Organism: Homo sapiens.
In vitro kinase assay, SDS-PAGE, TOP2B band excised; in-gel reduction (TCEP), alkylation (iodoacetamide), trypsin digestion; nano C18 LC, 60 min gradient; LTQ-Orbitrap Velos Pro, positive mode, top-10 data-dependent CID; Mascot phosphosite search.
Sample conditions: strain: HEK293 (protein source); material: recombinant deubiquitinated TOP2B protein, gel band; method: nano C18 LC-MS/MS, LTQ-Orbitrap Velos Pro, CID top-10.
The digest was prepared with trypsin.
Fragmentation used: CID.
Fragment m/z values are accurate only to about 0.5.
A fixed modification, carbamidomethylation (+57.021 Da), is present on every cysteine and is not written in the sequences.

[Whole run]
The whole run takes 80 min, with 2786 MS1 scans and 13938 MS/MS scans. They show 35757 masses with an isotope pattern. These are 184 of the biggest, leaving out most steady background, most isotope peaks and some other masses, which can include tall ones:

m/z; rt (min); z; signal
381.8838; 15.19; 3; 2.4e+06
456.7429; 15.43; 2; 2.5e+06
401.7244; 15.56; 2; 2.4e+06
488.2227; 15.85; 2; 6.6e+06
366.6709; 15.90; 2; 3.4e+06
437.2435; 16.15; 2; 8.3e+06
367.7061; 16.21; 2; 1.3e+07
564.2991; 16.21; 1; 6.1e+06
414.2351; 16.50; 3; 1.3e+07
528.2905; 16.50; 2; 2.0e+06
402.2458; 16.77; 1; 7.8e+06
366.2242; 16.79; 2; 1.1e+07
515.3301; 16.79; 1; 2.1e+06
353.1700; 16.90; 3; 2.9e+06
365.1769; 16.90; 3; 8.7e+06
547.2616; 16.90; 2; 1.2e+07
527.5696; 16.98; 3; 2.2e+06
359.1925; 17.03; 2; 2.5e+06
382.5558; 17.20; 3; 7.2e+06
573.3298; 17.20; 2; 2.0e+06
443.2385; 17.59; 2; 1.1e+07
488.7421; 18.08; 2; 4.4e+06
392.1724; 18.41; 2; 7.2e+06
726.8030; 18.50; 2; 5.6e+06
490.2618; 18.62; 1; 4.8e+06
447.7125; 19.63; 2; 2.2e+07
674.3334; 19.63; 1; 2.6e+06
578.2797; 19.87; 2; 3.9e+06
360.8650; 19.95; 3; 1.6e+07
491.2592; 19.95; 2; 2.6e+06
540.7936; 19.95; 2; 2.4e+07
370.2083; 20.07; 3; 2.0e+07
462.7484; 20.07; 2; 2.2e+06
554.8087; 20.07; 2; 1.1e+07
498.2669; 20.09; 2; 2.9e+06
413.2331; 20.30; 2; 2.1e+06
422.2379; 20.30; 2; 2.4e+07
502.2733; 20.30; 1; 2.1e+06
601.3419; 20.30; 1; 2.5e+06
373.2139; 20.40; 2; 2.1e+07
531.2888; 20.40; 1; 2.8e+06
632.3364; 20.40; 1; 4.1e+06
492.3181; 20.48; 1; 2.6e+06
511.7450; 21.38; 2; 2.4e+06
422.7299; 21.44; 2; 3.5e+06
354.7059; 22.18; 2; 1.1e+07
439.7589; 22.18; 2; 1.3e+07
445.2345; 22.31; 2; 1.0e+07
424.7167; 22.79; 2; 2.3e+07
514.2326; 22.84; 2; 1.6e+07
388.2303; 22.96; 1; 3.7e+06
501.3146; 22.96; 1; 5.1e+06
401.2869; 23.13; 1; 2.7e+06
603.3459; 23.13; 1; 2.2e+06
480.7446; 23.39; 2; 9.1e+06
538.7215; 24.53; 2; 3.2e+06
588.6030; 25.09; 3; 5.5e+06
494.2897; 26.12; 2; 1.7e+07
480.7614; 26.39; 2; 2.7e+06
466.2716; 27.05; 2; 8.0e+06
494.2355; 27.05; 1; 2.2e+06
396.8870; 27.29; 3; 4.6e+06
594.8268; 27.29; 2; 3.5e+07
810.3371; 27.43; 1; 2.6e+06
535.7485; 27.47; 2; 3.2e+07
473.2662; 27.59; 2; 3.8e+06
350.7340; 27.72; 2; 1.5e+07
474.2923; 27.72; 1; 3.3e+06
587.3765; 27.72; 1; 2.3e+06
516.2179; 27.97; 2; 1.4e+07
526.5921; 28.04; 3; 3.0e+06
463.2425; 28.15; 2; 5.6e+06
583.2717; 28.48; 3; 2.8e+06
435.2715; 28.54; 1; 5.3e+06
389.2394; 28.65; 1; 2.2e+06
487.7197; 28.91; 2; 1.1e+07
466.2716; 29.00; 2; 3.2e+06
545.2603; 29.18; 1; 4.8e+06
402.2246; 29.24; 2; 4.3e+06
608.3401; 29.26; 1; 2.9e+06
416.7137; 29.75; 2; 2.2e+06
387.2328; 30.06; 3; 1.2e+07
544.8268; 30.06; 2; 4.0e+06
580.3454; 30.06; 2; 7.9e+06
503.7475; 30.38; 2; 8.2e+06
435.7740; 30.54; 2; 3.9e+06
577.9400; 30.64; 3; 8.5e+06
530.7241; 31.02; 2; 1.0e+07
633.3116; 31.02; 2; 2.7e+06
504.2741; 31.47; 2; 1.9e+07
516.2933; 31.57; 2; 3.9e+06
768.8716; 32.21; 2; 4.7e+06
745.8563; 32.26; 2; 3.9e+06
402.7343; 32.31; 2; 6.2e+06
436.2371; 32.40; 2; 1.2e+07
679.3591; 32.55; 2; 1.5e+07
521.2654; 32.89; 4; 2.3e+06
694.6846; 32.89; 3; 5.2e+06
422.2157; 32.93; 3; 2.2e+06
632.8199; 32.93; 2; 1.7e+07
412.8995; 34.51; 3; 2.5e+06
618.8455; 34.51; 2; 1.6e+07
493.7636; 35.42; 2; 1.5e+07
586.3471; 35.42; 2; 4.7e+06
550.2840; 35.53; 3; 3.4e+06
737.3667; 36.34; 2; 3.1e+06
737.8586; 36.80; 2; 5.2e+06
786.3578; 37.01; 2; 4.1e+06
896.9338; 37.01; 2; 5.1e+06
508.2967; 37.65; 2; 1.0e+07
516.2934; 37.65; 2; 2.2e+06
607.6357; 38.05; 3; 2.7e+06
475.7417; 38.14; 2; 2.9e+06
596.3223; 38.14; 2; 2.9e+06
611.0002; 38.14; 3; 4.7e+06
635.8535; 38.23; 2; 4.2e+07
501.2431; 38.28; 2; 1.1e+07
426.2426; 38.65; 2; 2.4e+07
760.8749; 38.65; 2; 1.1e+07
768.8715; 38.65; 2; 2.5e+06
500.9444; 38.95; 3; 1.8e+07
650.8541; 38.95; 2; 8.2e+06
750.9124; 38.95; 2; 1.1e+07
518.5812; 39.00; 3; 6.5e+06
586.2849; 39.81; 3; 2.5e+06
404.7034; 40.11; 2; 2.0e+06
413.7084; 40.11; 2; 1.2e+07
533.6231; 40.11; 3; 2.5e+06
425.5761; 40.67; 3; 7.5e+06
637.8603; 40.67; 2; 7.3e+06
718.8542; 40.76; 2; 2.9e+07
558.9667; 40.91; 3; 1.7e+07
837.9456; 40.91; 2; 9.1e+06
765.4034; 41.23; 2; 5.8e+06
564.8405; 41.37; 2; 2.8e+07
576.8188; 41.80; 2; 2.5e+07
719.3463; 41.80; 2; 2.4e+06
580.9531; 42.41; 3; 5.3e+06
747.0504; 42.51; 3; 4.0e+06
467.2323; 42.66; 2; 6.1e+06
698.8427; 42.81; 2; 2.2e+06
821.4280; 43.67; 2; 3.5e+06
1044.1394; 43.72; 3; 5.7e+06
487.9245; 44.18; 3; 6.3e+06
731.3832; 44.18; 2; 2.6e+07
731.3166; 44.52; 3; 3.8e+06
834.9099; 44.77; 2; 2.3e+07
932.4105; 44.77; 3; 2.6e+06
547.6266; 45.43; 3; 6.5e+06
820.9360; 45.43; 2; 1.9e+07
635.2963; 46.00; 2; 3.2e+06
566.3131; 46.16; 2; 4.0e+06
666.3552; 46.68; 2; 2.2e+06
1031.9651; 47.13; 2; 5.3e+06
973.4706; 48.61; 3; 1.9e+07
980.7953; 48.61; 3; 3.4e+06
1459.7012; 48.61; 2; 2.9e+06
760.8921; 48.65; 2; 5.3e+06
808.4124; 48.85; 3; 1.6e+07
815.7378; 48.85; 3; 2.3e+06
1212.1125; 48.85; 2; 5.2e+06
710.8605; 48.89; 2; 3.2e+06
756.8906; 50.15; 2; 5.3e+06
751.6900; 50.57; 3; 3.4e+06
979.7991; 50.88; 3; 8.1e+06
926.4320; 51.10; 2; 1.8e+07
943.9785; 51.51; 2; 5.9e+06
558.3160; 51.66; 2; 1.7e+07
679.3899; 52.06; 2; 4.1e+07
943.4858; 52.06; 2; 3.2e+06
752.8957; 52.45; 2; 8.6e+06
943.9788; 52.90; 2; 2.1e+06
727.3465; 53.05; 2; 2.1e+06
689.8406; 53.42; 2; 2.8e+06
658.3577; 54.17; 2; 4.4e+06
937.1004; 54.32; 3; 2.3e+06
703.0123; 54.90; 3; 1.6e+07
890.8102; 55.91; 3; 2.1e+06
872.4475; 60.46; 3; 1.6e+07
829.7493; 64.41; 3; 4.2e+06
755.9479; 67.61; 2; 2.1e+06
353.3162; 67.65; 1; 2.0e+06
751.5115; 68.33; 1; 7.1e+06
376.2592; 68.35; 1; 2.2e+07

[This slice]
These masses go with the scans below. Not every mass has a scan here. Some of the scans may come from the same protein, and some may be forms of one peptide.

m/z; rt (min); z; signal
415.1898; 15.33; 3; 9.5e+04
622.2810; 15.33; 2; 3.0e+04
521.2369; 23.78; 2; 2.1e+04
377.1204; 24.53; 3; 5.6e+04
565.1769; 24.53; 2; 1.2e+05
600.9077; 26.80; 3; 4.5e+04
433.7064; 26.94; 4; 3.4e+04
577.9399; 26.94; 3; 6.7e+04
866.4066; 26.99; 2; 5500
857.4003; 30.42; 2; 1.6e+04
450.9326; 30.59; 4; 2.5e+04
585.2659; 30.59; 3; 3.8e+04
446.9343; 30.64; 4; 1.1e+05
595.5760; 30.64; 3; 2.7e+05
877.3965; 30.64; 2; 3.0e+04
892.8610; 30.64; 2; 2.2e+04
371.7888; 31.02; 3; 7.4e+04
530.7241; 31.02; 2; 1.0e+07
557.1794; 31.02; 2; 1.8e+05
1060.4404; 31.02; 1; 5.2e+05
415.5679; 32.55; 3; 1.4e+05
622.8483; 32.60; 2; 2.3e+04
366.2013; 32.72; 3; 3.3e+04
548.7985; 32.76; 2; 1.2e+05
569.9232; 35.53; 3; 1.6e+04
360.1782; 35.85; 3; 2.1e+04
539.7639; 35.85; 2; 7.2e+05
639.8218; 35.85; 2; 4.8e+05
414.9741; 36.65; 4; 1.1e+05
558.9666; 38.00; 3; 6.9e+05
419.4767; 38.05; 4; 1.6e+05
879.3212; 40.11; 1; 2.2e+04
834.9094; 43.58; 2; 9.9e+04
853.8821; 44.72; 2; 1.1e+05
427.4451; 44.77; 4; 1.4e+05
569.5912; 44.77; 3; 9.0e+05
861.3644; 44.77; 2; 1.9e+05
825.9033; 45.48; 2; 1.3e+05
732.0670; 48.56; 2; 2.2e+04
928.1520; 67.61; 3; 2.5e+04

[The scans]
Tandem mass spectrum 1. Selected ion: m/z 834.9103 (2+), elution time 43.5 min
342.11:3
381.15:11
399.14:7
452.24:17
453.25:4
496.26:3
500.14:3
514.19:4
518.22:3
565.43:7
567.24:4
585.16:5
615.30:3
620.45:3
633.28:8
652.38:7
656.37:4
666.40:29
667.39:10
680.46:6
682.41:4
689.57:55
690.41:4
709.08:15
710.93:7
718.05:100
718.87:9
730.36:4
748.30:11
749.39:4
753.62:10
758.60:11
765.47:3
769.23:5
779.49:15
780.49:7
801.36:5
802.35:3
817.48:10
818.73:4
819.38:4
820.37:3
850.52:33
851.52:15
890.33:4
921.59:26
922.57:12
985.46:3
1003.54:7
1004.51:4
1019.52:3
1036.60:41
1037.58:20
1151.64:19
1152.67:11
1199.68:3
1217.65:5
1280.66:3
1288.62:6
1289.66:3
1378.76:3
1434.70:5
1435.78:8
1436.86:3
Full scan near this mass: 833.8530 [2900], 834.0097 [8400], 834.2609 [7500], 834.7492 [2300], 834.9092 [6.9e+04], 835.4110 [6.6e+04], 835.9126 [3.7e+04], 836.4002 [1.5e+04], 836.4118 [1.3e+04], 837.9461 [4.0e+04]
Fragment assignments:
ion	m/z
y3 +FSK	381.15
y4 +A	452.24
y5 +L	565.43
y6 +T	666.40
y7 +I	779.49
y8 +A	850.52
y9 +A	921.59
y10 +D	1036.60
y11 +D	1151.64
y12 +E	1280.66
y13²⁺ +P	689.57
y14 +G	1434.70
y14²⁺	718.05
y15²⁺ +A	753.62
b5	518.22
b6 +D	633.28
b7 +D	748.30
b8 +A	819.38
b9 +A	890.33
b10 +I	1003.54
b12 +TL	1217.65
b13 +A	1288.62
b14 +F	1435.78
y10-NH3	1019.52
y14-H2O²⁺	709.08
b6-H2O	615.30
b7-H2O	730.36
b8-H2O	801.36
b10-H2O	985.46
b12-H2O	1199.68
y4 iso1	453.25
y6 iso1	667.39
b7 iso1	749.39
y7 iso1	780.49
b8-H2O iso1	802.35
y8 iso1	851.52
y9 iso1	922.57
b10 iso1	1004.51
y10 iso1	1037.58
y11 iso1	1152.67
b13 iso1	1289.66
b14 iso1	1436.86
Putative IDs:
1) YAGPEDDAAITLAFSK [99%]
Protein: DNA topoisomerase 2-beta (TOP2B, Q02880)

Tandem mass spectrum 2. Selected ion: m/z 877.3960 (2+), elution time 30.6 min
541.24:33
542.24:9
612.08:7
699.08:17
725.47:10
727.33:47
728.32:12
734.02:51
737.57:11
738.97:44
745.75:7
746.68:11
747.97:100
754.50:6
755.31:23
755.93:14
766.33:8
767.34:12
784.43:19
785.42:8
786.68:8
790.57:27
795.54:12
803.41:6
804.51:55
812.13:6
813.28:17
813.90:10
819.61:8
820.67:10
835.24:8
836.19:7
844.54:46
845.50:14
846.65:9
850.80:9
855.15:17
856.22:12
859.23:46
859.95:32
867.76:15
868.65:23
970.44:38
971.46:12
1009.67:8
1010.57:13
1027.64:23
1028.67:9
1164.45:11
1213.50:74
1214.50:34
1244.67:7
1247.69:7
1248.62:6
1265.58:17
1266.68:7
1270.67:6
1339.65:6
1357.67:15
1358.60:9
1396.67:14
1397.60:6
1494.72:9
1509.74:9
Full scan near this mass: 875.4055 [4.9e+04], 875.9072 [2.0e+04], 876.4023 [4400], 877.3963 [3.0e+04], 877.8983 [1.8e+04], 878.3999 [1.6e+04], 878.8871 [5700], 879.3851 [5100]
Fragment assignments:
ion	m/z
y5	541.24
y7 +QD	784.43
y9 +QD	1027.64
y10 +D(+21.98)	1164.45
y11 +T	1265.58
y12 +M	1396.67
y12²⁺	699.08
y13 +I	1509.74
y13²⁺	755.31
b6	727.33
b8 +QD	970.44
b10 +QD	1213.50
b11 +G	1270.67
b12 +S	1357.67
b13 +H	1494.72
b13²⁺	747.97
b14²⁺ +I	804.51
y7-H2O	766.33
y11-H2O	1247.69
b12-H2O	1339.65
parent-H2O²⁺	868.65
y5 iso1	542.24
b6 iso1	728.32
y7 iso1	785.42
b8 iso1	971.46
y9 iso1	1028.67
b10 iso1	1214.50
y11 iso1	1266.68
b12 iso1	1358.60
y12 iso1	1397.60
Putative IDs:
1) IMIMTDQDQDGSHIK + a sodium ion in place of a proton (+21.982 Da) (site open) [90%]
Protein: DNA topoisomerase 2-beta (TOP2B, Q02880) (or a close relative)

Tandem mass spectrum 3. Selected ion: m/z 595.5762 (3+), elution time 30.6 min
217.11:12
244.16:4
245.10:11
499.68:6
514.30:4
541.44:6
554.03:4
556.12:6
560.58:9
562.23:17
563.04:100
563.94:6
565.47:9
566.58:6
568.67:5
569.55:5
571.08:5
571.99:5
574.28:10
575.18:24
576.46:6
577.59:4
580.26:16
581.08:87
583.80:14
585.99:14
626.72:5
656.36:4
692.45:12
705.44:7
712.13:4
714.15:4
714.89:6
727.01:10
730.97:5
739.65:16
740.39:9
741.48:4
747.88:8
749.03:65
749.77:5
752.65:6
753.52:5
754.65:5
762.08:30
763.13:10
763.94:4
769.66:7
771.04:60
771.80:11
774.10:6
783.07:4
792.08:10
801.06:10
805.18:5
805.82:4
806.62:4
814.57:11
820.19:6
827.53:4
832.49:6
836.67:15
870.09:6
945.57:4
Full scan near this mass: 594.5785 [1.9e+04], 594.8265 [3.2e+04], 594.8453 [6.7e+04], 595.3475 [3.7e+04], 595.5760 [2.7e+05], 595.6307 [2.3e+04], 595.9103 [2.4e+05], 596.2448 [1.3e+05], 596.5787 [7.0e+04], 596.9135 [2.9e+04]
Fragment assignments:
ion	m/z
y5	541.44
y6 +D	656.36
y13²⁺	771.04
y14²⁺ +M	836.67
b2 +IM	245.10
b9²⁺	565.47
y13-H2O²⁺	762.08
a2	217.11
a5	562.23
Putative IDs:
1) IMIMTDQDQDGSHIK, carrying an iron(III) ion in place of three protons (+52.911 Da) at an undetermined site [90%]
Protein: DNA topoisomerase 2-beta (TOP2B, Q02880) (or a close relative)

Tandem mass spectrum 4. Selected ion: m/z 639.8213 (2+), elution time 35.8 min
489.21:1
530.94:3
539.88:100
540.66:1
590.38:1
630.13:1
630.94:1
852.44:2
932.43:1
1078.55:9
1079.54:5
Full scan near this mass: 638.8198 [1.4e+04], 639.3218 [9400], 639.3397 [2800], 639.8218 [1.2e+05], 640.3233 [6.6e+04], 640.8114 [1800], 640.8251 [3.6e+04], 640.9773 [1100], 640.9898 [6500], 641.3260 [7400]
Fragment assignments:
ion	m/z
y4	590.38
y6 +FD	852.44
y8 +PE	1078.55
y8²⁺	539.88
y8-H2O²⁺	530.94
y8 iso1	1079.54
Putative IDs:
1) SIPEFDEWKK [80%]
Protein: DNA topoisomerase 2-beta (TOP2B, Q02880), if the peptide is right

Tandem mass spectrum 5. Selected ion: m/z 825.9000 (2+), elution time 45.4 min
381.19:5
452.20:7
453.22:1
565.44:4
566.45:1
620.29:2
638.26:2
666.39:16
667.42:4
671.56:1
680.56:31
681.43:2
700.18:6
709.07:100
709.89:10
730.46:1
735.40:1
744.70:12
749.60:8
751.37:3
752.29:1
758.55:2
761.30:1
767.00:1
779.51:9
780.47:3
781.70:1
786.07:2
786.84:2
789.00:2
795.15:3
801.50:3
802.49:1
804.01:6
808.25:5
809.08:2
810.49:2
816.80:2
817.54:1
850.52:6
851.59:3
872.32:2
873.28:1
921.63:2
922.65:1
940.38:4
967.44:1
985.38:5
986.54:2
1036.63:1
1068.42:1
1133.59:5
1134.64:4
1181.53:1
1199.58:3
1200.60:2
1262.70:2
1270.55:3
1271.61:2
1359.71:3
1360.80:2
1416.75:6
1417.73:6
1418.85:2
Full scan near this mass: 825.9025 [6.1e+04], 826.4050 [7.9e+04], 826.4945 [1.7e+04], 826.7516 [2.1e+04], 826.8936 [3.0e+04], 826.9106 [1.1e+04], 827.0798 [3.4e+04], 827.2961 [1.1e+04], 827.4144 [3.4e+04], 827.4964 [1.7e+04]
Compared with scan 1, the neutral mass is about 18.02 Da lighter. Shared peaks include that scan's y3, y4, y5, y6, y7 and y8. Shifted by that mass: scan 1's b8 to 801.50, b9 to 872.32, b10 to 985.38, b12 to 1199.58, b13 to 1270.55.
Fragment assignments:
ion	m/z
y3 +FSK	381.19
y4 +A	452.20
y5 +L	565.44
y6 +T	666.39
y7 +I	779.51
y8 +A	850.52
y11 +D(-18.01)DA	1133.59
y13 +PE	1359.71
y13²⁺	680.56
y14 +G	1416.75
y14²⁺	709.07
y15²⁺ +A	744.70
b8	801.50
b9 +A	872.32
b10 +I	985.38
b12 +TL	1199.58
b13 +A	1270.55
b14 +F	1417.73
y4 iso1	453.22
y5 iso1	566.45
y6 iso1	667.42
y7 iso1	780.47
b8 iso1	802.49
y8 iso1	851.59
b10 iso1	986.54
y11 iso1	1134.64
b12 iso1	1200.60
b13 iso1	1271.61
y13 iso1	1360.80
b14 iso1	1418.85
Putative IDs:
1) YAGPED(-18.01)DAAITLAFSK [70%]
2) YAGPE(-18.01)DDAAITLAFSK [10%]
3) YAGPEDD(-18.01)AAITLAFSK [10%]
Protein: DNA topoisomerase 2-beta (TOP2B, Q02880)

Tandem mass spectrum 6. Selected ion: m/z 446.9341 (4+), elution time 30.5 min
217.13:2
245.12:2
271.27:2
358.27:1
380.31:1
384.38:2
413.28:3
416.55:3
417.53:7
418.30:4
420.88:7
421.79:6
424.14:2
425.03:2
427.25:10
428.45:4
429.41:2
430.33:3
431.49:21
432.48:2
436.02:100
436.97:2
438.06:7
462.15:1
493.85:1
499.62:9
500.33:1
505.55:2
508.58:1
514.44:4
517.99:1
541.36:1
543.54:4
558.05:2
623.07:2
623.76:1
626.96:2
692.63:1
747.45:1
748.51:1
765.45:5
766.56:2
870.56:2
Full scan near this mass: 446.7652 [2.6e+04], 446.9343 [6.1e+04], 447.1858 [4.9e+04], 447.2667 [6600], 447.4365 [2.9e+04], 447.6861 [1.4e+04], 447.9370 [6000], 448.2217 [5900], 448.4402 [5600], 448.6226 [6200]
Fragment assignments:
ion	m/z
y5²⁺	271.27
b2 +IM	245.12
a2	217.13
y11-H2O³⁺ or y11-NH3³⁺	427.25
Putative IDs:
1) IMIMTDQDQDGSHIK, carrying an iron(III) ion in place of three protons (+52.911 Da) at an undetermined site [40%]
Protein: DNA topoisomerase 2-beta (TOP2B, Q02880) (or a close relative), if the peptide is right

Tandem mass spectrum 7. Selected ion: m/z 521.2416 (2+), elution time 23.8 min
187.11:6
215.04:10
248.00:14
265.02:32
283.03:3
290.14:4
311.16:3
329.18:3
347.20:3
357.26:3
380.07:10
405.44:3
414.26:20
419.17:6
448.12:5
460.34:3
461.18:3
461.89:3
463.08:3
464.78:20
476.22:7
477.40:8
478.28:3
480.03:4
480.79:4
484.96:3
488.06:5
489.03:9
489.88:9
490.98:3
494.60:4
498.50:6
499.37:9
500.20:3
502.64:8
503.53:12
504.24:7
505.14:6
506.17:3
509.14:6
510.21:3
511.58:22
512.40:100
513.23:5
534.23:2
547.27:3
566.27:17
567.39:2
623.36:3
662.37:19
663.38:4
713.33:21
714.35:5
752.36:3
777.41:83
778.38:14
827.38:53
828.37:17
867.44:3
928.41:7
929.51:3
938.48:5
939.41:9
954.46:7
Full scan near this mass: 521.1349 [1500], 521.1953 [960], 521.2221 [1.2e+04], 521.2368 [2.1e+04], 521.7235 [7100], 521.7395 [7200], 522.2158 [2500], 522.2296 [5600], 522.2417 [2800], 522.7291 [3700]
Fragment assignments:
ion	m/z
y2 +DR	290.14
y3 +E	419.17
y4 +M(+15.99)	566.27
y5 +F	713.33
y5²⁺	357.26
y6 +N	827.38
y6²⁺	414.26
y7 +T	928.41
y7²⁺	464.78
b2 +LT	215.04
b3 +N	329.18
b4 +F	476.22
b5 +M(+15.99)	623.36
b6 +E	752.36
b7 +D	867.44
b3-H2O	311.16
a2	187.11
parent-H2O²⁺	512.40
y4 iso1	567.39
y5 iso1	714.35
y6 iso1	828.37
y7 iso1	929.51
Putative IDs:
1) LTNFM(+15.99)EDR [90%]
Protein: DNA topoisomerase 2-beta (TOP2B, Q02880) (or a close relative)

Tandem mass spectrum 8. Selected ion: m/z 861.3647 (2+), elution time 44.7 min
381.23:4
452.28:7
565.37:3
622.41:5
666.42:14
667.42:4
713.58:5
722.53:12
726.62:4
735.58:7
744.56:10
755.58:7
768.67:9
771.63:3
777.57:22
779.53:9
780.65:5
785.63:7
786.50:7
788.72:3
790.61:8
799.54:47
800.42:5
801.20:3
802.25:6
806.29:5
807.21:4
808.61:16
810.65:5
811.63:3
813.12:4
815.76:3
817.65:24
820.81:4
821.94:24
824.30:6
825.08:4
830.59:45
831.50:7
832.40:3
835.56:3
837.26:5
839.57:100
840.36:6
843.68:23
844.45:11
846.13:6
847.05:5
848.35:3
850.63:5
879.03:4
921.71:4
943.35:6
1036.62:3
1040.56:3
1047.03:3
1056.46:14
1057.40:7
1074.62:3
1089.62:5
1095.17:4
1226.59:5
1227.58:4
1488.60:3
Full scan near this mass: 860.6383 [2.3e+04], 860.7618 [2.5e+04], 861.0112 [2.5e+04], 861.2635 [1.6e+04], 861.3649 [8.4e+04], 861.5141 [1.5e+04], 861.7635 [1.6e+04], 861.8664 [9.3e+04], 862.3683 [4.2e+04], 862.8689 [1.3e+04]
Fragment assignments:
ion	m/z
y3 +FSK	381.23
y4 +A	452.28
y5 +L	565.37
y6 +T	666.42
y7 +I	779.53
y8 +A	850.63
y9 +A	921.71
y10 +D	1036.62
y14²⁺	744.56
b9	943.35
b10 +I	1056.46
b14	1488.60
y7 iso1	780.65
b10 iso1	1057.40
Putative IDs:
1) YAGPEDDAAITLAFSK + an iron(III) ion in place of three protons (+52.911 Da) (site open) [40%]
Protein: DNA topoisomerase 2-beta (TOP2B, Q02880), if the peptide is right

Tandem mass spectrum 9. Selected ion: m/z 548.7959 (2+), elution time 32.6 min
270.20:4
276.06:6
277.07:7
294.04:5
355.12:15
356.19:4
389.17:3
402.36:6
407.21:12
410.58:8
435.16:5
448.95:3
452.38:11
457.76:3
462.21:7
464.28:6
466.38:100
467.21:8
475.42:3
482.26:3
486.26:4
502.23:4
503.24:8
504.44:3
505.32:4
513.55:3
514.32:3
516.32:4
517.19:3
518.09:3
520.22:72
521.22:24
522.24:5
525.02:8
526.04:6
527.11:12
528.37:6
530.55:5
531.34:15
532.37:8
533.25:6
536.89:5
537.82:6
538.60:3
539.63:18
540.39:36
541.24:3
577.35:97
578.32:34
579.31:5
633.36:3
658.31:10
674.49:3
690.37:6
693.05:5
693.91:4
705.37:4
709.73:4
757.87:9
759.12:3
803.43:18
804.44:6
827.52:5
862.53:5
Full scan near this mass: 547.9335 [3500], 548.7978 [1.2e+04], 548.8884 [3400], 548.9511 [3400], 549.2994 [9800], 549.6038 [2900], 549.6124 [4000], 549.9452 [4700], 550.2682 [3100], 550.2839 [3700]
Fragment assignments:
ion	m/z
y2 +QF	294.04
y4 +PE	520.22
y5 +L	633.36
y6 +G	690.37
b2 +RL	270.20
b3 +H	407.21
b4 +G	464.28
b5 +L	577.35
b6 +P	674.49
b7 +E	803.43
b8²⁺ +Q	466.38
y2-NH3	277.07
y4-H2O	502.23
y4-NH3	503.24
b3-H2O	389.17
parent-H2O²⁺	539.63
y4 iso1	521.22
b5 iso1	578.32
b7 iso1	804.44
Putative IDs:
1) RLHGLPEQF [99%]
Protein: DNA topoisomerase 2-beta (TOP2B, Q02880)

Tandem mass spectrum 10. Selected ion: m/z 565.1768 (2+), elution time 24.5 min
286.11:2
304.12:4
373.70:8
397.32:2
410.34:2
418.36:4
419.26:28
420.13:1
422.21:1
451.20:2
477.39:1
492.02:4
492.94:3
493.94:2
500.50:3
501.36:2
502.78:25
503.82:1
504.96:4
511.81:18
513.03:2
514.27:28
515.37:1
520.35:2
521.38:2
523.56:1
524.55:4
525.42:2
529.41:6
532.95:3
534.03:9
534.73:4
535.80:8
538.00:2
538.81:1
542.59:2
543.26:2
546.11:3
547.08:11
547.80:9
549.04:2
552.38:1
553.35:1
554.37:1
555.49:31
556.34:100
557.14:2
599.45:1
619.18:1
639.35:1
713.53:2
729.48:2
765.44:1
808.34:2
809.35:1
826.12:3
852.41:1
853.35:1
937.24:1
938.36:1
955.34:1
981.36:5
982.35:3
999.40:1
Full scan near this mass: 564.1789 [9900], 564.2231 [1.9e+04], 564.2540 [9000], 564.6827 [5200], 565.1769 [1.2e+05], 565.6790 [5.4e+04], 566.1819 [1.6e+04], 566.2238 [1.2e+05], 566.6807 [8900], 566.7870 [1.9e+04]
Fragment assignments:
ion	m/z
y2 +ER	304.12
y6²⁺	419.26
b6	826.12
y2-H2O	286.11
parent-H2O²⁺	556.34
Putative IDs:
1) EYFADM(+15.99)ER with an iron(III) ion in place of three protons (+52.911 Da); the site is not settled [90%]
Protein: DNA topoisomerase 2-beta (TOP2B, Q02880)

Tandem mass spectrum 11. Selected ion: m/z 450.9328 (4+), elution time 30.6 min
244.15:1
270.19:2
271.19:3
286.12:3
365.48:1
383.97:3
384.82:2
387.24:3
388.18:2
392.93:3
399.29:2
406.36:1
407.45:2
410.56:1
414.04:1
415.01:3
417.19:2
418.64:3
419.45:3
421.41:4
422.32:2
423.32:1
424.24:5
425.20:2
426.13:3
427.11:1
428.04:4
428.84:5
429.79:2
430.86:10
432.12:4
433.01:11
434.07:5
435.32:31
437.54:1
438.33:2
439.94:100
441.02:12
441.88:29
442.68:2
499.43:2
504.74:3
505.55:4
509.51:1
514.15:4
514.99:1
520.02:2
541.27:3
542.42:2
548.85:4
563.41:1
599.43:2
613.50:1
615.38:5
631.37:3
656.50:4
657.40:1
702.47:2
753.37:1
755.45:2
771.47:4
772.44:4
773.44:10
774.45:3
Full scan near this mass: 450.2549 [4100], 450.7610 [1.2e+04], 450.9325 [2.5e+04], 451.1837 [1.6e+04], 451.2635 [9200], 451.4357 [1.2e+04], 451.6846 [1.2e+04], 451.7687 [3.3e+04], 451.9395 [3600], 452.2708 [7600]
Fragment assignments:
ion	m/z
y6	656.50
y7²⁺ +Q	392.93
y11³⁺	433.01
y6 iso1	657.40
Putative IDs:
1) IM(+15.99)IMTDQDQDGSHIK, carrying an iron(III) ion in place of three protons (+52.911 Da) at an undetermined site [50%]
2) IMIM(+15.99)TDQDQDGSHIK with an iron(III) ion in place of three protons (+52.911 Da) (unlocalised) [40%]
Protein: DNA topoisomerase 2-beta (TOP2B, Q02880) (or a close relative)

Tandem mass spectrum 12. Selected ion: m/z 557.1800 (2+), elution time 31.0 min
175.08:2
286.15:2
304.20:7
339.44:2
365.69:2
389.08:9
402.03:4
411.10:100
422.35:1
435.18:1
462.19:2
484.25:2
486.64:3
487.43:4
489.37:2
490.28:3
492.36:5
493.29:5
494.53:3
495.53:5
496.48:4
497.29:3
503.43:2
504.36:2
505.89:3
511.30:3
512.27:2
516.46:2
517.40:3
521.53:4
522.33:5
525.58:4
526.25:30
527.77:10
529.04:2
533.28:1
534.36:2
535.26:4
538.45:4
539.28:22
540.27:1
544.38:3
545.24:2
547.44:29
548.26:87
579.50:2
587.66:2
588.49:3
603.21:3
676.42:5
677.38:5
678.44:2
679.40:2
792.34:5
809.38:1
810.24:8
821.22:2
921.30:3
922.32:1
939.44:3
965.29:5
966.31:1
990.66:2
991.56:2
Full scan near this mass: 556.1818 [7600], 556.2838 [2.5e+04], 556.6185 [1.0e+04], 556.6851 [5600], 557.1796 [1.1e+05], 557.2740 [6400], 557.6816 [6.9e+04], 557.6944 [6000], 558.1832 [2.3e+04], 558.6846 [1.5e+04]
Compared with scan 10, this peptide measures about 15.99 Da lighter. The peaks in common include that scan's y2. Shifted by that mass, divided by the ion's charge: scan 10's b6 to 810.24, y6²⁺ to 411.10.
Fragment assignments:
ion	m/z
y2 +ER	304.20
y4 +D(+52.91)M	603.21
y6 +FA	821.22
y6²⁺	411.10
b4	511.30
b6 +D(+52.91)M	810.24
b7 +E	939.44
y2-H2O	286.15
b7-H2O	921.30
parent-H2O²⁺	548.26
b7-H2O iso1	922.32
Putative IDs:
1) EYFADMER with an iron(III) ion in place of three protons (+52.911 Da) (unlocalised) [90%]
Protein: DNA topoisomerase 2-beta (TOP2B, Q02880)

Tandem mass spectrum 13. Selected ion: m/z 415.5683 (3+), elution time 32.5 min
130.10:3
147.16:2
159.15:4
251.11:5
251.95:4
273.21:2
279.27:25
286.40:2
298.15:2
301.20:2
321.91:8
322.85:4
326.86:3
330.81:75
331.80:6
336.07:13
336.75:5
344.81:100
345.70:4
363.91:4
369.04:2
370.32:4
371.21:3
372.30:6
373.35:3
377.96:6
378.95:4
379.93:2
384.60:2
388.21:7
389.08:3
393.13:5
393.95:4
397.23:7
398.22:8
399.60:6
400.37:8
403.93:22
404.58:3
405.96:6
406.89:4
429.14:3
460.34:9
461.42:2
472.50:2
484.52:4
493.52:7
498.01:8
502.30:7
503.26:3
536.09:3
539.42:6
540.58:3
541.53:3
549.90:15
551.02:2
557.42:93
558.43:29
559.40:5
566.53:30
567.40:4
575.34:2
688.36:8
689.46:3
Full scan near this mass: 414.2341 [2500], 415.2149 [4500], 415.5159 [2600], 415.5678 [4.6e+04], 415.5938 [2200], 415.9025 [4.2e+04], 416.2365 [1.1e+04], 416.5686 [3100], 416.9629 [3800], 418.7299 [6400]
Fragment assignments:
ion	m/z
y1 +K	147.16
y4 +SLL	460.34
y5 +P	557.42
y5²⁺	279.27
y9²⁺	566.53
b2 +IH	251.11
b3 +H	388.21
b4 +N	502.30
b5 +W	688.36
b5²⁺	344.81
b9²⁺	549.90
b5-H2O²⁺ or b5-NH3²⁺	336.07
immonium W	159.15
y4 iso1	461.42
b4 iso1	503.26
y5 iso1	558.43
b5 iso1	689.46
Putative IDs:
1) IHHNWPSLLK [99%]
Protein: DNA topoisomerase 2-beta (TOP2B, Q02880)

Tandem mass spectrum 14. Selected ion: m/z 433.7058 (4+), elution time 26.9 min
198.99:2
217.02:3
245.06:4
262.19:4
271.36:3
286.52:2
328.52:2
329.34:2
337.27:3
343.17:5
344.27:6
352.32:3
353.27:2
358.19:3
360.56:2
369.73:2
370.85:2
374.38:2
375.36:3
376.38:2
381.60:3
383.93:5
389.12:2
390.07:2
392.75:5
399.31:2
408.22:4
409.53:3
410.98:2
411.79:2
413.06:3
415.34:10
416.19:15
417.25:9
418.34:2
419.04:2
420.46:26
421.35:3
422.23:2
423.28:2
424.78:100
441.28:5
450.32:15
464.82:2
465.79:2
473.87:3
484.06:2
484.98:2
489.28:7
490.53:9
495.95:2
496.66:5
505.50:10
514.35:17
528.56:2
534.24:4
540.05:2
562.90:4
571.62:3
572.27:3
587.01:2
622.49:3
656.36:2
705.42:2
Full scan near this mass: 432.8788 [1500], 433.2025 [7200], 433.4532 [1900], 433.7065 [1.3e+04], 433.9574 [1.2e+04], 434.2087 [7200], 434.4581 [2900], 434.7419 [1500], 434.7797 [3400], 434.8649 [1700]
Fragment assignments:
ion	m/z
y8²⁺	450.32
y9²⁺ +Q	514.35
y11³⁺ +TD	415.34
b2 +IM	245.06
b3 +I	358.19
b4 +M	489.28
y9-H2O²⁺	505.50
Putative IDs:
1) IMIMTDQDQDGSHIK [99%]
Protein: DNA topoisomerase 2-beta (TOP2B, Q02880) (or a close relative)

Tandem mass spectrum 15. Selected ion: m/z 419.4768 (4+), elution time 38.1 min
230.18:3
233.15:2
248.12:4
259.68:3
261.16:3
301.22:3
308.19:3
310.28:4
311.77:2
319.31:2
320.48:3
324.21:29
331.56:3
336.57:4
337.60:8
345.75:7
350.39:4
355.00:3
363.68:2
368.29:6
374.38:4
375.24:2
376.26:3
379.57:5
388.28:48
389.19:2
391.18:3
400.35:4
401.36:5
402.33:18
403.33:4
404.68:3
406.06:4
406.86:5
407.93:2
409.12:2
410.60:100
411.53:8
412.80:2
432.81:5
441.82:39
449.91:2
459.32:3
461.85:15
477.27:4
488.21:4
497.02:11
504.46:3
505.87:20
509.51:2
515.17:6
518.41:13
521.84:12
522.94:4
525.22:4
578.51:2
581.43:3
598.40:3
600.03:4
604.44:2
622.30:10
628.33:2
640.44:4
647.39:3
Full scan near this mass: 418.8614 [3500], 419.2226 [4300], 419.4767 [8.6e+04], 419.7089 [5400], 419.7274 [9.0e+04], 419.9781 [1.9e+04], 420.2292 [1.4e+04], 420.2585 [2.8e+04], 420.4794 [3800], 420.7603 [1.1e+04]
Fragment assignments:
ion	m/z
y3 +ATK	319.31
y5 +GT	477.27
y6 +Y	640.44
b3 +LHG	308.19
b6 +LPE	647.39
b6²⁺	324.21
b7²⁺ +Q	388.28
b8²⁺ +F	461.85
y4-H2O	402.33
y6-H2O	622.30
y8-H2O²⁺	441.82
y9-H2O²⁺	505.87
b5 or b9²⁺	518.41
Putative IDs:
1) LHGLPEQFLYGTATK [99%]
Protein: DNA topoisomerase 2-beta (TOP2B, Q02880)

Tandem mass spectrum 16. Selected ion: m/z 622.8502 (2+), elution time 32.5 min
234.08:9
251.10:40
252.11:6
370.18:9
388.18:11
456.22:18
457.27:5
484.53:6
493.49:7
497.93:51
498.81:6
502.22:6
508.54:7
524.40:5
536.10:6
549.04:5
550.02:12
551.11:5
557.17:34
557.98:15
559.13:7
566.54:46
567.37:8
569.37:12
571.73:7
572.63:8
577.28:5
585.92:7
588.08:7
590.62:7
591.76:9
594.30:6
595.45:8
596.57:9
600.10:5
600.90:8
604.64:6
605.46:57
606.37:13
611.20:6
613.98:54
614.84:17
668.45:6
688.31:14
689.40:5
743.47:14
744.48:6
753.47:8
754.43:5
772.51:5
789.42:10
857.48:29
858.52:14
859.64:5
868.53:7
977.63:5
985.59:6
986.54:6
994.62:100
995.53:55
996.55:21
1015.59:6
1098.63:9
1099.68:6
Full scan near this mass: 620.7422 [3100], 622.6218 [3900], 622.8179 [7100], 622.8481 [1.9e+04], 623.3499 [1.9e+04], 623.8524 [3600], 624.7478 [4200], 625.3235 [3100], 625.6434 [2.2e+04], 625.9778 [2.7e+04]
Same neutral mass as scan 13, at another charge and at about the same time. The peaks in common include that scan's b2, b3, b4, b5, b9²⁺, y5 and y9²⁺.
Fragment assignments:
ion	m/z
y5	557.17
y6 +W	743.47
y7 +N	857.48
y8 +H	994.62
y8²⁺	497.93
y9²⁺ +H	566.54
b2 +IH	251.10
b3 +H	388.18
b4 +N	502.22
b5 +W	688.31
b8 +PSL	985.59
b9 +L	1098.63
b9²⁺	550.02
b2-NH3	234.08
b3-H2O	370.18
parent-H2O²⁺	613.98
y5 iso1	557.98
b5 iso1	689.40
y6 iso1	744.48
y7 iso1	858.52
y8 iso1	995.53
b9 iso1	1099.68
Putative IDs:
1) IHHNWPSLLK [99%]
Protein: DNA topoisomerase 2-beta (TOP2B, Q02880)

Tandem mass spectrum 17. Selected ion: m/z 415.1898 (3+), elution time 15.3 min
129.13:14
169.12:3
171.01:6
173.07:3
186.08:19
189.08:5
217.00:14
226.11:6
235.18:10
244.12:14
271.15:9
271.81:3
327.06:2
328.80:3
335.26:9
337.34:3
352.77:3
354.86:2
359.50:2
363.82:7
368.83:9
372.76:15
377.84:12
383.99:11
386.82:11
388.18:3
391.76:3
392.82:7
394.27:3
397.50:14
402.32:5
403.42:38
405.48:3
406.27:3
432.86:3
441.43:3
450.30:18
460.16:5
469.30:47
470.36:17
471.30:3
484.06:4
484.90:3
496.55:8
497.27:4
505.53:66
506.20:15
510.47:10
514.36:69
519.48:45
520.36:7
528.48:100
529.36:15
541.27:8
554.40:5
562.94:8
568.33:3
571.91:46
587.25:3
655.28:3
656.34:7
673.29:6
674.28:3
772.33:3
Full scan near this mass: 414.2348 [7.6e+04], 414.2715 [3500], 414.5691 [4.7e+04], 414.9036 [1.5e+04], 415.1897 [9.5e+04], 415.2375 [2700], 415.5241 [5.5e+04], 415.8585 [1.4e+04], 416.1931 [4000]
Compared with scan 2, the neutral mass is about 510.23 Da lighter. The peaks in common include scan 2's y5. Shifted by that mass: that scan's b6 to 217.00 (b2 here), b8 to 460.16 (b4 here).
Fragment assignments:
ion	m/z
y3 +HIK	397.50
y5 +GS	541.27
y5²⁺	271.15
y6 +D	656.34
y6²⁺	328.80
y7²⁺ +Q	392.82
y8²⁺ +D	450.30
y9²⁺ +Q	514.36
y10²⁺ +D	571.91
b2 +TD	217.00
b4 +QD	460.16
y1-H2O	129.13
y10-H2O²⁺	562.94
a2	189.08
Putative IDs:
1) TDQDQDGSHIK [99%]
Protein: DNA topoisomerase 2-beta (TOP2B, Q02880) (or a close relative)

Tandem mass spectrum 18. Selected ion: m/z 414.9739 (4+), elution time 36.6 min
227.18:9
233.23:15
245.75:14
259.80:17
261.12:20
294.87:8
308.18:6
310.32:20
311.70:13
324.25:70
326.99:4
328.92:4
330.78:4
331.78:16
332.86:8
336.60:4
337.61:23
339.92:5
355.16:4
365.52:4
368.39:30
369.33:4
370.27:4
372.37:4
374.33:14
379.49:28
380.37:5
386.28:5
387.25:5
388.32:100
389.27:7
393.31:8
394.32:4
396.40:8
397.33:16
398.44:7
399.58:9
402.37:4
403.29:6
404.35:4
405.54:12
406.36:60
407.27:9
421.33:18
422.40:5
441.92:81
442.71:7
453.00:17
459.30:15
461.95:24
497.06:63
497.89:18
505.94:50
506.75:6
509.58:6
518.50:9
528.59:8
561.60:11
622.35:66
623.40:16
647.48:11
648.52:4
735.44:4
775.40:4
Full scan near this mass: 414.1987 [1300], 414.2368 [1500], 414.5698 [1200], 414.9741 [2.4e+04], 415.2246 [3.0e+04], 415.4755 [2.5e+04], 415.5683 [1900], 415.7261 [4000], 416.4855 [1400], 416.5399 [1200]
Fragment assignments:
ion	m/z
y4	402.37
y5 +G	459.30
y6 +Y	622.35
y6²⁺	311.70
y7 +L	735.44
y7²⁺	368.39
y8²⁺ +F	441.92
y9²⁺ +Q	505.94
b3 +LHG	308.18
b4 +L	421.33
b5²⁺ +P	259.80
b6 +E	647.48
b6²⁺	324.25
b7 +Q	775.40
b7²⁺	388.32
b8²⁺ +F	461.95
b2-H2O	233.23
b4-H2O	403.29
b7-H2O²⁺	379.49
b8-H2O²⁺	453.00
b9²⁺ or b5	518.50
b4 iso1	422.40
y6 iso1	623.40
b6 iso1	648.52
Putative IDs:
1) LHGLPEQFLYGTAT(-18.01)K [50%]
2) LHGLPEQFLYGT(-18.01)ATK [40%]
Protein: DNA topoisomerase 2-beta (TOP2B, Q02880)

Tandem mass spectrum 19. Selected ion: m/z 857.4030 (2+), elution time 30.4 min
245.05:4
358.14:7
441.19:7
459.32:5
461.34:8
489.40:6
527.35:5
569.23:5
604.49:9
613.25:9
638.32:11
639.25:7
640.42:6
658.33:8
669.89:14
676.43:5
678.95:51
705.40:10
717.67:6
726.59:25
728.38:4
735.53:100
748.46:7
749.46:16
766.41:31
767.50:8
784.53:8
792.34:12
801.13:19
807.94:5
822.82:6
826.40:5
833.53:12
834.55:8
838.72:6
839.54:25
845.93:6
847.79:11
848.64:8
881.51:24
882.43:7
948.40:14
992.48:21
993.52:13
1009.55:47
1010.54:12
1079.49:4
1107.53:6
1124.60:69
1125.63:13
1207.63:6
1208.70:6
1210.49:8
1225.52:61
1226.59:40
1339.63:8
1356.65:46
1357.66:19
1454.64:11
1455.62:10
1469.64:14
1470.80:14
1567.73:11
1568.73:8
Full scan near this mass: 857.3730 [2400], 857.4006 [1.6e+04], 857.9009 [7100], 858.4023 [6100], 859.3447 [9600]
Relative to scan 14, this peptide measures about 18.00 Da lighter. Shared peaks include that scan's b2, b3 and b4. Moved by the same mass, divided by the ion's charge: scan 14's y8²⁺ to 441.19.
Fragment assignments:
ion	m/z
y6	638.32
y7 +Q	766.41
y8 +D	881.51
y8²⁺	441.19
y9 +Q	1009.55
y10 +D	1124.60
y11 +T	1225.52
y11²⁺	613.25
y12 +M	1356.65
y12²⁺	678.95
y13 +I	1469.64
y13²⁺	735.53
y14²⁺ +M	801.13
b2 +IM	245.05
b3 +I	358.14
b4 +M	489.40
b6 +TD	705.40
b7 +Q	833.53
b8 +D	948.40
b13	1454.64
b14 +I	1567.73
b14²⁺	784.53
y7-H2O	748.46
y7-NH3	749.46
y9-NH3	992.48
y10-NH3	1107.53
y11-H2O	1207.63
y11-NH3	1208.70
y11-H2O²⁺	604.49
y12-NH3	1339.63
y12-H2O²⁺	669.89
y13-H2O²⁺	726.59
a4	461.34
y7 iso1	767.50
b7 iso1	834.55
y8 iso1	882.43
y9-NH3 iso1	993.52
y9 iso1	1010.54
y10 iso1	1125.63
y11 iso1	1226.59
y12 iso1	1357.66
b13 iso1	1455.62
y13 iso1	1470.80
b14 iso1	1568.73
Putative IDs:
1) IMIMTDQDQD(-18.01)GSHIK [55%]
2) IMIMTDQDQDGS(-18.01)HIK [30%]
Protein: DNA topoisomerase 2-beta (TOP2B, Q02880) (or a close relative)

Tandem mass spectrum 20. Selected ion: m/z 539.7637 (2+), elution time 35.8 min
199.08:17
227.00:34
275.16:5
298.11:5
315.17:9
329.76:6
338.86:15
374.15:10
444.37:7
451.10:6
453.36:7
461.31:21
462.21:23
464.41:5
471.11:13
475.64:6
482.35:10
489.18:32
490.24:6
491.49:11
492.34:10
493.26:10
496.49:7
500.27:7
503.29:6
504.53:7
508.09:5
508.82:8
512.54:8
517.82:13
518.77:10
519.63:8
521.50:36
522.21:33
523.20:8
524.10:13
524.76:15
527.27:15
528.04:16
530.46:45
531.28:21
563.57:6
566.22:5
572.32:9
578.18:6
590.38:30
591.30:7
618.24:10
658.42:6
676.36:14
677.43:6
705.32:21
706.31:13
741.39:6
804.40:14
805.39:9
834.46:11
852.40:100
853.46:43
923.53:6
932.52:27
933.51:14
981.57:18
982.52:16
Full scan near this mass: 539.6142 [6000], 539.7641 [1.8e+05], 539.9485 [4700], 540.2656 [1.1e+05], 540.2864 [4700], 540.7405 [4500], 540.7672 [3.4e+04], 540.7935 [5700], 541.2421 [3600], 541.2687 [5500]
Fragment assignments:
ion	m/z
y2 +KK	275.16
y3 +W	461.31
y4 +E	590.38
y5 +D	705.32
y6 +F	852.40
y7 +E	981.57
y7²⁺	491.49
b2 +PE	227.00
b3 +F	374.15
b4 +D	489.18
b5 +E	618.24
b6 +W	804.40
b7 +K	932.52
y3-NH3	444.37
y4-H2O	572.32
y6-H2O	834.46
b4-H2O	471.11
a2	199.08
parent-H2O²⁺	530.46
b4 iso1	490.24
y4 iso1	591.30
y5 iso1	706.31
b6 iso1	805.39
y6 iso1	853.46
b7 iso1	933.51
Putative IDs:
1) PEFDEWKK [99%]
Protein: DNA topoisomerase 2-beta (TOP2B, Q02880)

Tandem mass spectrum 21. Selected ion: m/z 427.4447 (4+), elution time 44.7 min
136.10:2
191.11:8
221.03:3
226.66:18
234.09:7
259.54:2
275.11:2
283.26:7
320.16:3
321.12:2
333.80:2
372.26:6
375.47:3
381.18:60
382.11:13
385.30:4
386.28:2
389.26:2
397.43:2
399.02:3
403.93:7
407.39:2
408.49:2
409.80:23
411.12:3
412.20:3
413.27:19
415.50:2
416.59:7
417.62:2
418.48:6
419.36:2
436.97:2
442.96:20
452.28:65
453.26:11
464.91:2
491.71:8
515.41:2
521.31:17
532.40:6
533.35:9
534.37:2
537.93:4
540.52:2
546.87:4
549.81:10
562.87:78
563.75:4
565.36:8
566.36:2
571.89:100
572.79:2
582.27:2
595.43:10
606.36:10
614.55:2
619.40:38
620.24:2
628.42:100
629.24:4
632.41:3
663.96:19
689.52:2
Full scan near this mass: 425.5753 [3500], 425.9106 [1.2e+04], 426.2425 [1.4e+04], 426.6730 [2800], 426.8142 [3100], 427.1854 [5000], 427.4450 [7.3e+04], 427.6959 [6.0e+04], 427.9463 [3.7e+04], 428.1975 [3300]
Compared with scan 1, this peptide measures about 37.94 Da heavier. The peaks in common include scan 1's y3, y4 and y5.
Fragment assignments:
ion	m/z
y2 +SK	234.09
y3 +F	381.18
y4 +A	452.28
y4²⁺	226.66
y5 +L	565.36
y10²⁺	537.93
y11²⁺ +D	595.43
b10²⁺	521.31
b11²⁺ +T	571.89
b12²⁺ +L	628.42
b13²⁺ +A	663.96
b11-H2O²⁺	562.87
b12-H2O²⁺	619.40
y3 iso1	382.11
y4 iso1	453.26
y5 iso1	566.36
Putative IDs:
1) YAGPEDDAAITLAFSK with a calcium ion in place of two protons (+37.947 Da); the site is not settled [90%]
Protein: DNA topoisomerase 2-beta (TOP2B, Q02880)

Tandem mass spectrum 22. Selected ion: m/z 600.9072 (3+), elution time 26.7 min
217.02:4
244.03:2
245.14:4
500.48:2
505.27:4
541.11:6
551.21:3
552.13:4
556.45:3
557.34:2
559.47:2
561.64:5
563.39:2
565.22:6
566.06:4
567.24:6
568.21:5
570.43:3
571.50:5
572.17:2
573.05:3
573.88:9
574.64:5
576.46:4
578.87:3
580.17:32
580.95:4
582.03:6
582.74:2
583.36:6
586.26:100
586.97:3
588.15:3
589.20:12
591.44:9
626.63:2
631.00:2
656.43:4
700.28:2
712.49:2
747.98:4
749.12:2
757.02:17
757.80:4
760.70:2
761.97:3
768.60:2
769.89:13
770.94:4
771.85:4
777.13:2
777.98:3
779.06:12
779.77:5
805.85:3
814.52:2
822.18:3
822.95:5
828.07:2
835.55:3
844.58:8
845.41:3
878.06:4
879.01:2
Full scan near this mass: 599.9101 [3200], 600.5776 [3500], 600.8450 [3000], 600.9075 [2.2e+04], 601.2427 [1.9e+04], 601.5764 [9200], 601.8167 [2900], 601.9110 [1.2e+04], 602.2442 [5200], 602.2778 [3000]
Against scan 3, this peptide measures about 15.99 Da heavier. The peaks in common include scan 3's b2 and y6. Moved by the same mass, divided by the ion's charge: scan 3's y13²⁺ to 779.06, y14²⁺ to 844.58.
Fragment assignments:
ion	m/z
y6	656.43
y13²⁺	779.06
y14²⁺ +M	844.58
b2 +IM	245.14
b4 +IM(+15.99)	505.27
y13-H2O²⁺	769.89
y10-H2O²⁺ or b5-NH3	589.20
Putative IDs:
1) IMIM(+15.99)TDQDQDGSHIK with an iron(III) ion in place of three protons (+52.911 Da); the site is not settled [80%]
2) IM(+15.99)IMTDQDQDGSHIK with an iron(III) ion in place of three protons (+52.911 Da) (unlocalised) [5%]
Protein: DNA topoisomerase 2-beta (TOP2B, Q02880) (or a close relative)

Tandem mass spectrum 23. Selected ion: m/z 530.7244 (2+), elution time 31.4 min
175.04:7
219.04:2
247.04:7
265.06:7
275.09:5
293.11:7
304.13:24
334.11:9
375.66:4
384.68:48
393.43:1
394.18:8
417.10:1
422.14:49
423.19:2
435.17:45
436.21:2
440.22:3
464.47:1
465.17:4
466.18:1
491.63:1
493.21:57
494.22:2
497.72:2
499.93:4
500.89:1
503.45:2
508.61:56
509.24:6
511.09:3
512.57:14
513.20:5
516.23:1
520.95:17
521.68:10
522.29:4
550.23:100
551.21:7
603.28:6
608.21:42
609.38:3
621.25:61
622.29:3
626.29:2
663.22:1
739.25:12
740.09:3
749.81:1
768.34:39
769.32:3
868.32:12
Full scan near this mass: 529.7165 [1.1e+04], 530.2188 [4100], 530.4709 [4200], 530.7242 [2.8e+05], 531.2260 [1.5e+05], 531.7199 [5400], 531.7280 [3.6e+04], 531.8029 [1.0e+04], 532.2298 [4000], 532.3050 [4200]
Relative to scan 12, the neutral mass is about 52.91 Da lighter. Recurring here: scan 12's b4 and y2. Shifted by that mass, divided by the ion's charge: that scan's y4 to 550.23, y6 to 768.34, y6²⁺ to 384.68.
Fragment assignments:
ion	m/z
y1 +R	175.04
y2 +E	304.13
y3 +M	435.17
y4 +D	550.23
y5 +A	621.25
y6 +F	768.34
y6²⁺	384.68
b2 +EY	293.11
b3 +F	440.22
b4 +A	511.09
y5-H2O	603.28
y6-H2O²⁺	375.66
b2-H2O	275.09
b3-H2O	422.14
b4-H2O	493.21
b5-H2O	608.21
b6-H2O	739.25
b7-H2O	868.32
a2	265.06
parent-H2O²⁺	521.68
b3-H2O iso1	423.19
y3 iso1	436.21
y4 iso1	551.21
b5-H2O iso1	609.38
y5 iso1	622.29
b6-H2O iso1	740.09
y6 iso1	769.32
Putative IDs:
1) EYFADMER [99%]
Protein: DNA topoisomerase 2-beta (TOP2B, Q02880)

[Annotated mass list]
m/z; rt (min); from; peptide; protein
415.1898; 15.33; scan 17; TDQDQDGSHIK; TOP2B (or a close relative)
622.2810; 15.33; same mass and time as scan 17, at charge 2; TDQDQDGSHIK; TOP2B (or a close relative)
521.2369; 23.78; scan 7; LTNFM(+15.99)EDR; TOP2B (or a close relative)
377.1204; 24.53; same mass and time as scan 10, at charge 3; EYFADM(+15.99)ER, carrying an iron(III) ion in place of three protons (+52.911 Da) at an undetermined site; TOP2B
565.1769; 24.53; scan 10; EYFADM(+15.99)ER + an iron(III) ion in place of three protons (+52.911 Da) (site open); TOP2B
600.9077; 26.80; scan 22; IMIM(+15.99)TDQDQDGSHIK with an iron(III) ion in place of three protons (+52.911 Da) (unlocalised) (site uncertain); TOP2B (or a close relative)
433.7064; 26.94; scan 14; IMIMTDQDQDGSHIK; TOP2B (or a close relative)
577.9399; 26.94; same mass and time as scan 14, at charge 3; IMIMTDQDQDGSHIK; TOP2B (or a close relative)
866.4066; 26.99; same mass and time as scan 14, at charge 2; IMIMTDQDQDGSHIK; TOP2B (or a close relative)
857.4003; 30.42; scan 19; IMIMTDQDQD(-18.01)GSHIK (site uncertain); TOP2B (or a close relative)
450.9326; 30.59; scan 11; IM(+15.99)IMTDQDQDGSHIK + an iron(III) ion in place of three protons (+52.911 Da) (site open) (site uncertain); TOP2B (or a close relative)
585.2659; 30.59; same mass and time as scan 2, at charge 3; IMIMTDQDQDGSHIK and a sodium ion in place of a proton (+21.982 Da), position not fixed by the fragments; TOP2B (or a close relative)
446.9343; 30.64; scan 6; IMIMTDQDQDGSHIK + an iron(III) ion in place of three protons (+52.911 Da) (site open) (only a guess); TOP2B (or a close relative), if the peptide is right
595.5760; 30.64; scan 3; IMIMTDQDQDGSHIK, carrying an iron(III) ion in place of three protons (+52.911 Da) at an undetermined site; TOP2B (or a close relative)
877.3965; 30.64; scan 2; IMIMTDQDQDGSHIK, carrying a sodium ion in place of a proton (+21.982 Da) at an undetermined site; TOP2B (or a close relative)
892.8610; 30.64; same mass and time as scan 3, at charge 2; IMIMTDQDQDGSHIK + an iron(III) ion in place of three protons (+52.911 Da) (site open); TOP2B (or a close relative)
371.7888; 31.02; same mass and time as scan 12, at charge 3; EYFADMER, carrying an iron(III) ion in place of three protons (+52.911 Da) at an undetermined site; TOP2B
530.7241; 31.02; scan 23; EYFADMER; TOP2B
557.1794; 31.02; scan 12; EYFADMER, carrying an iron(III) ion in place of three protons (+52.911 Da) at an undetermined site; TOP2B
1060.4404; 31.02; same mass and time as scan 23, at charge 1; EYFADMER; TOP2B
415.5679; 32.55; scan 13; IHHNWPSLLK; TOP2B
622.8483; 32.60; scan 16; IHHNWPSLLK; TOP2B
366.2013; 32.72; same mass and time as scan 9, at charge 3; RLHGLPEQF; TOP2B
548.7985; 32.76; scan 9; RLHGLPEQF; TOP2B
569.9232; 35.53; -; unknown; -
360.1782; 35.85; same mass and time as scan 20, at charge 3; PEFDEWKK; TOP2B
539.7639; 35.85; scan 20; PEFDEWKK; TOP2B
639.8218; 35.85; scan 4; SIPEFDEWKK (uncertain); TOP2B, if the peptide is right
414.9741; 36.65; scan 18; LHGLPEQFLYGTAT(-18.01)K (site uncertain); TOP2B
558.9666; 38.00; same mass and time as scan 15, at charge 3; LHGLPEQFLYGTATK; TOP2B
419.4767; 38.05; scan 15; LHGLPEQFLYGTATK; TOP2B
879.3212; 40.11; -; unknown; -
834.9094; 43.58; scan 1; YAGPEDDAAITLAFSK; TOP2B
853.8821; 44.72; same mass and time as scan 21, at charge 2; YAGPEDDAAITLAFSK plus a calcium ion in place of two protons (+37.947 Da), site not determined; TOP2B
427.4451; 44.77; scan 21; YAGPEDDAAITLAFSK, carrying a calcium ion in place of two protons (+37.947 Da) at an undetermined site; TOP2B
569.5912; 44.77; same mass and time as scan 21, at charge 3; YAGPEDDAAITLAFSK with a calcium ion in place of two protons (+37.947 Da); the site is not settled; TOP2B
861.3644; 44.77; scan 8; YAGPEDDAAITLAFSK with an iron(III) ion in place of three protons (+52.911 Da); the site is not settled (only a guess); TOP2B, if the peptide is right
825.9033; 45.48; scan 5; YAGPED(-18.01)DAAITLAFSK (site uncertain); TOP2B
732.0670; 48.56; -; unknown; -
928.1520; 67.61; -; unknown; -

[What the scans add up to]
- Scans 1, 2, 3, 5, 7, 9, 10, 11, 12, 13, 14, 15, 16, 17, 18, 19, 20, 21, 22 and 23: 9 peptides of DNA topoisomerase 2-beta (TOP2B, Q02880). These scans cover residues 557-571, 578-587, 614-621, 647-654, 661-676, 686-693 and 697-712 of its 1626 residues. 3 of the peptides could also come from a close relative. Scans 4, 6 and 8 may belong here too.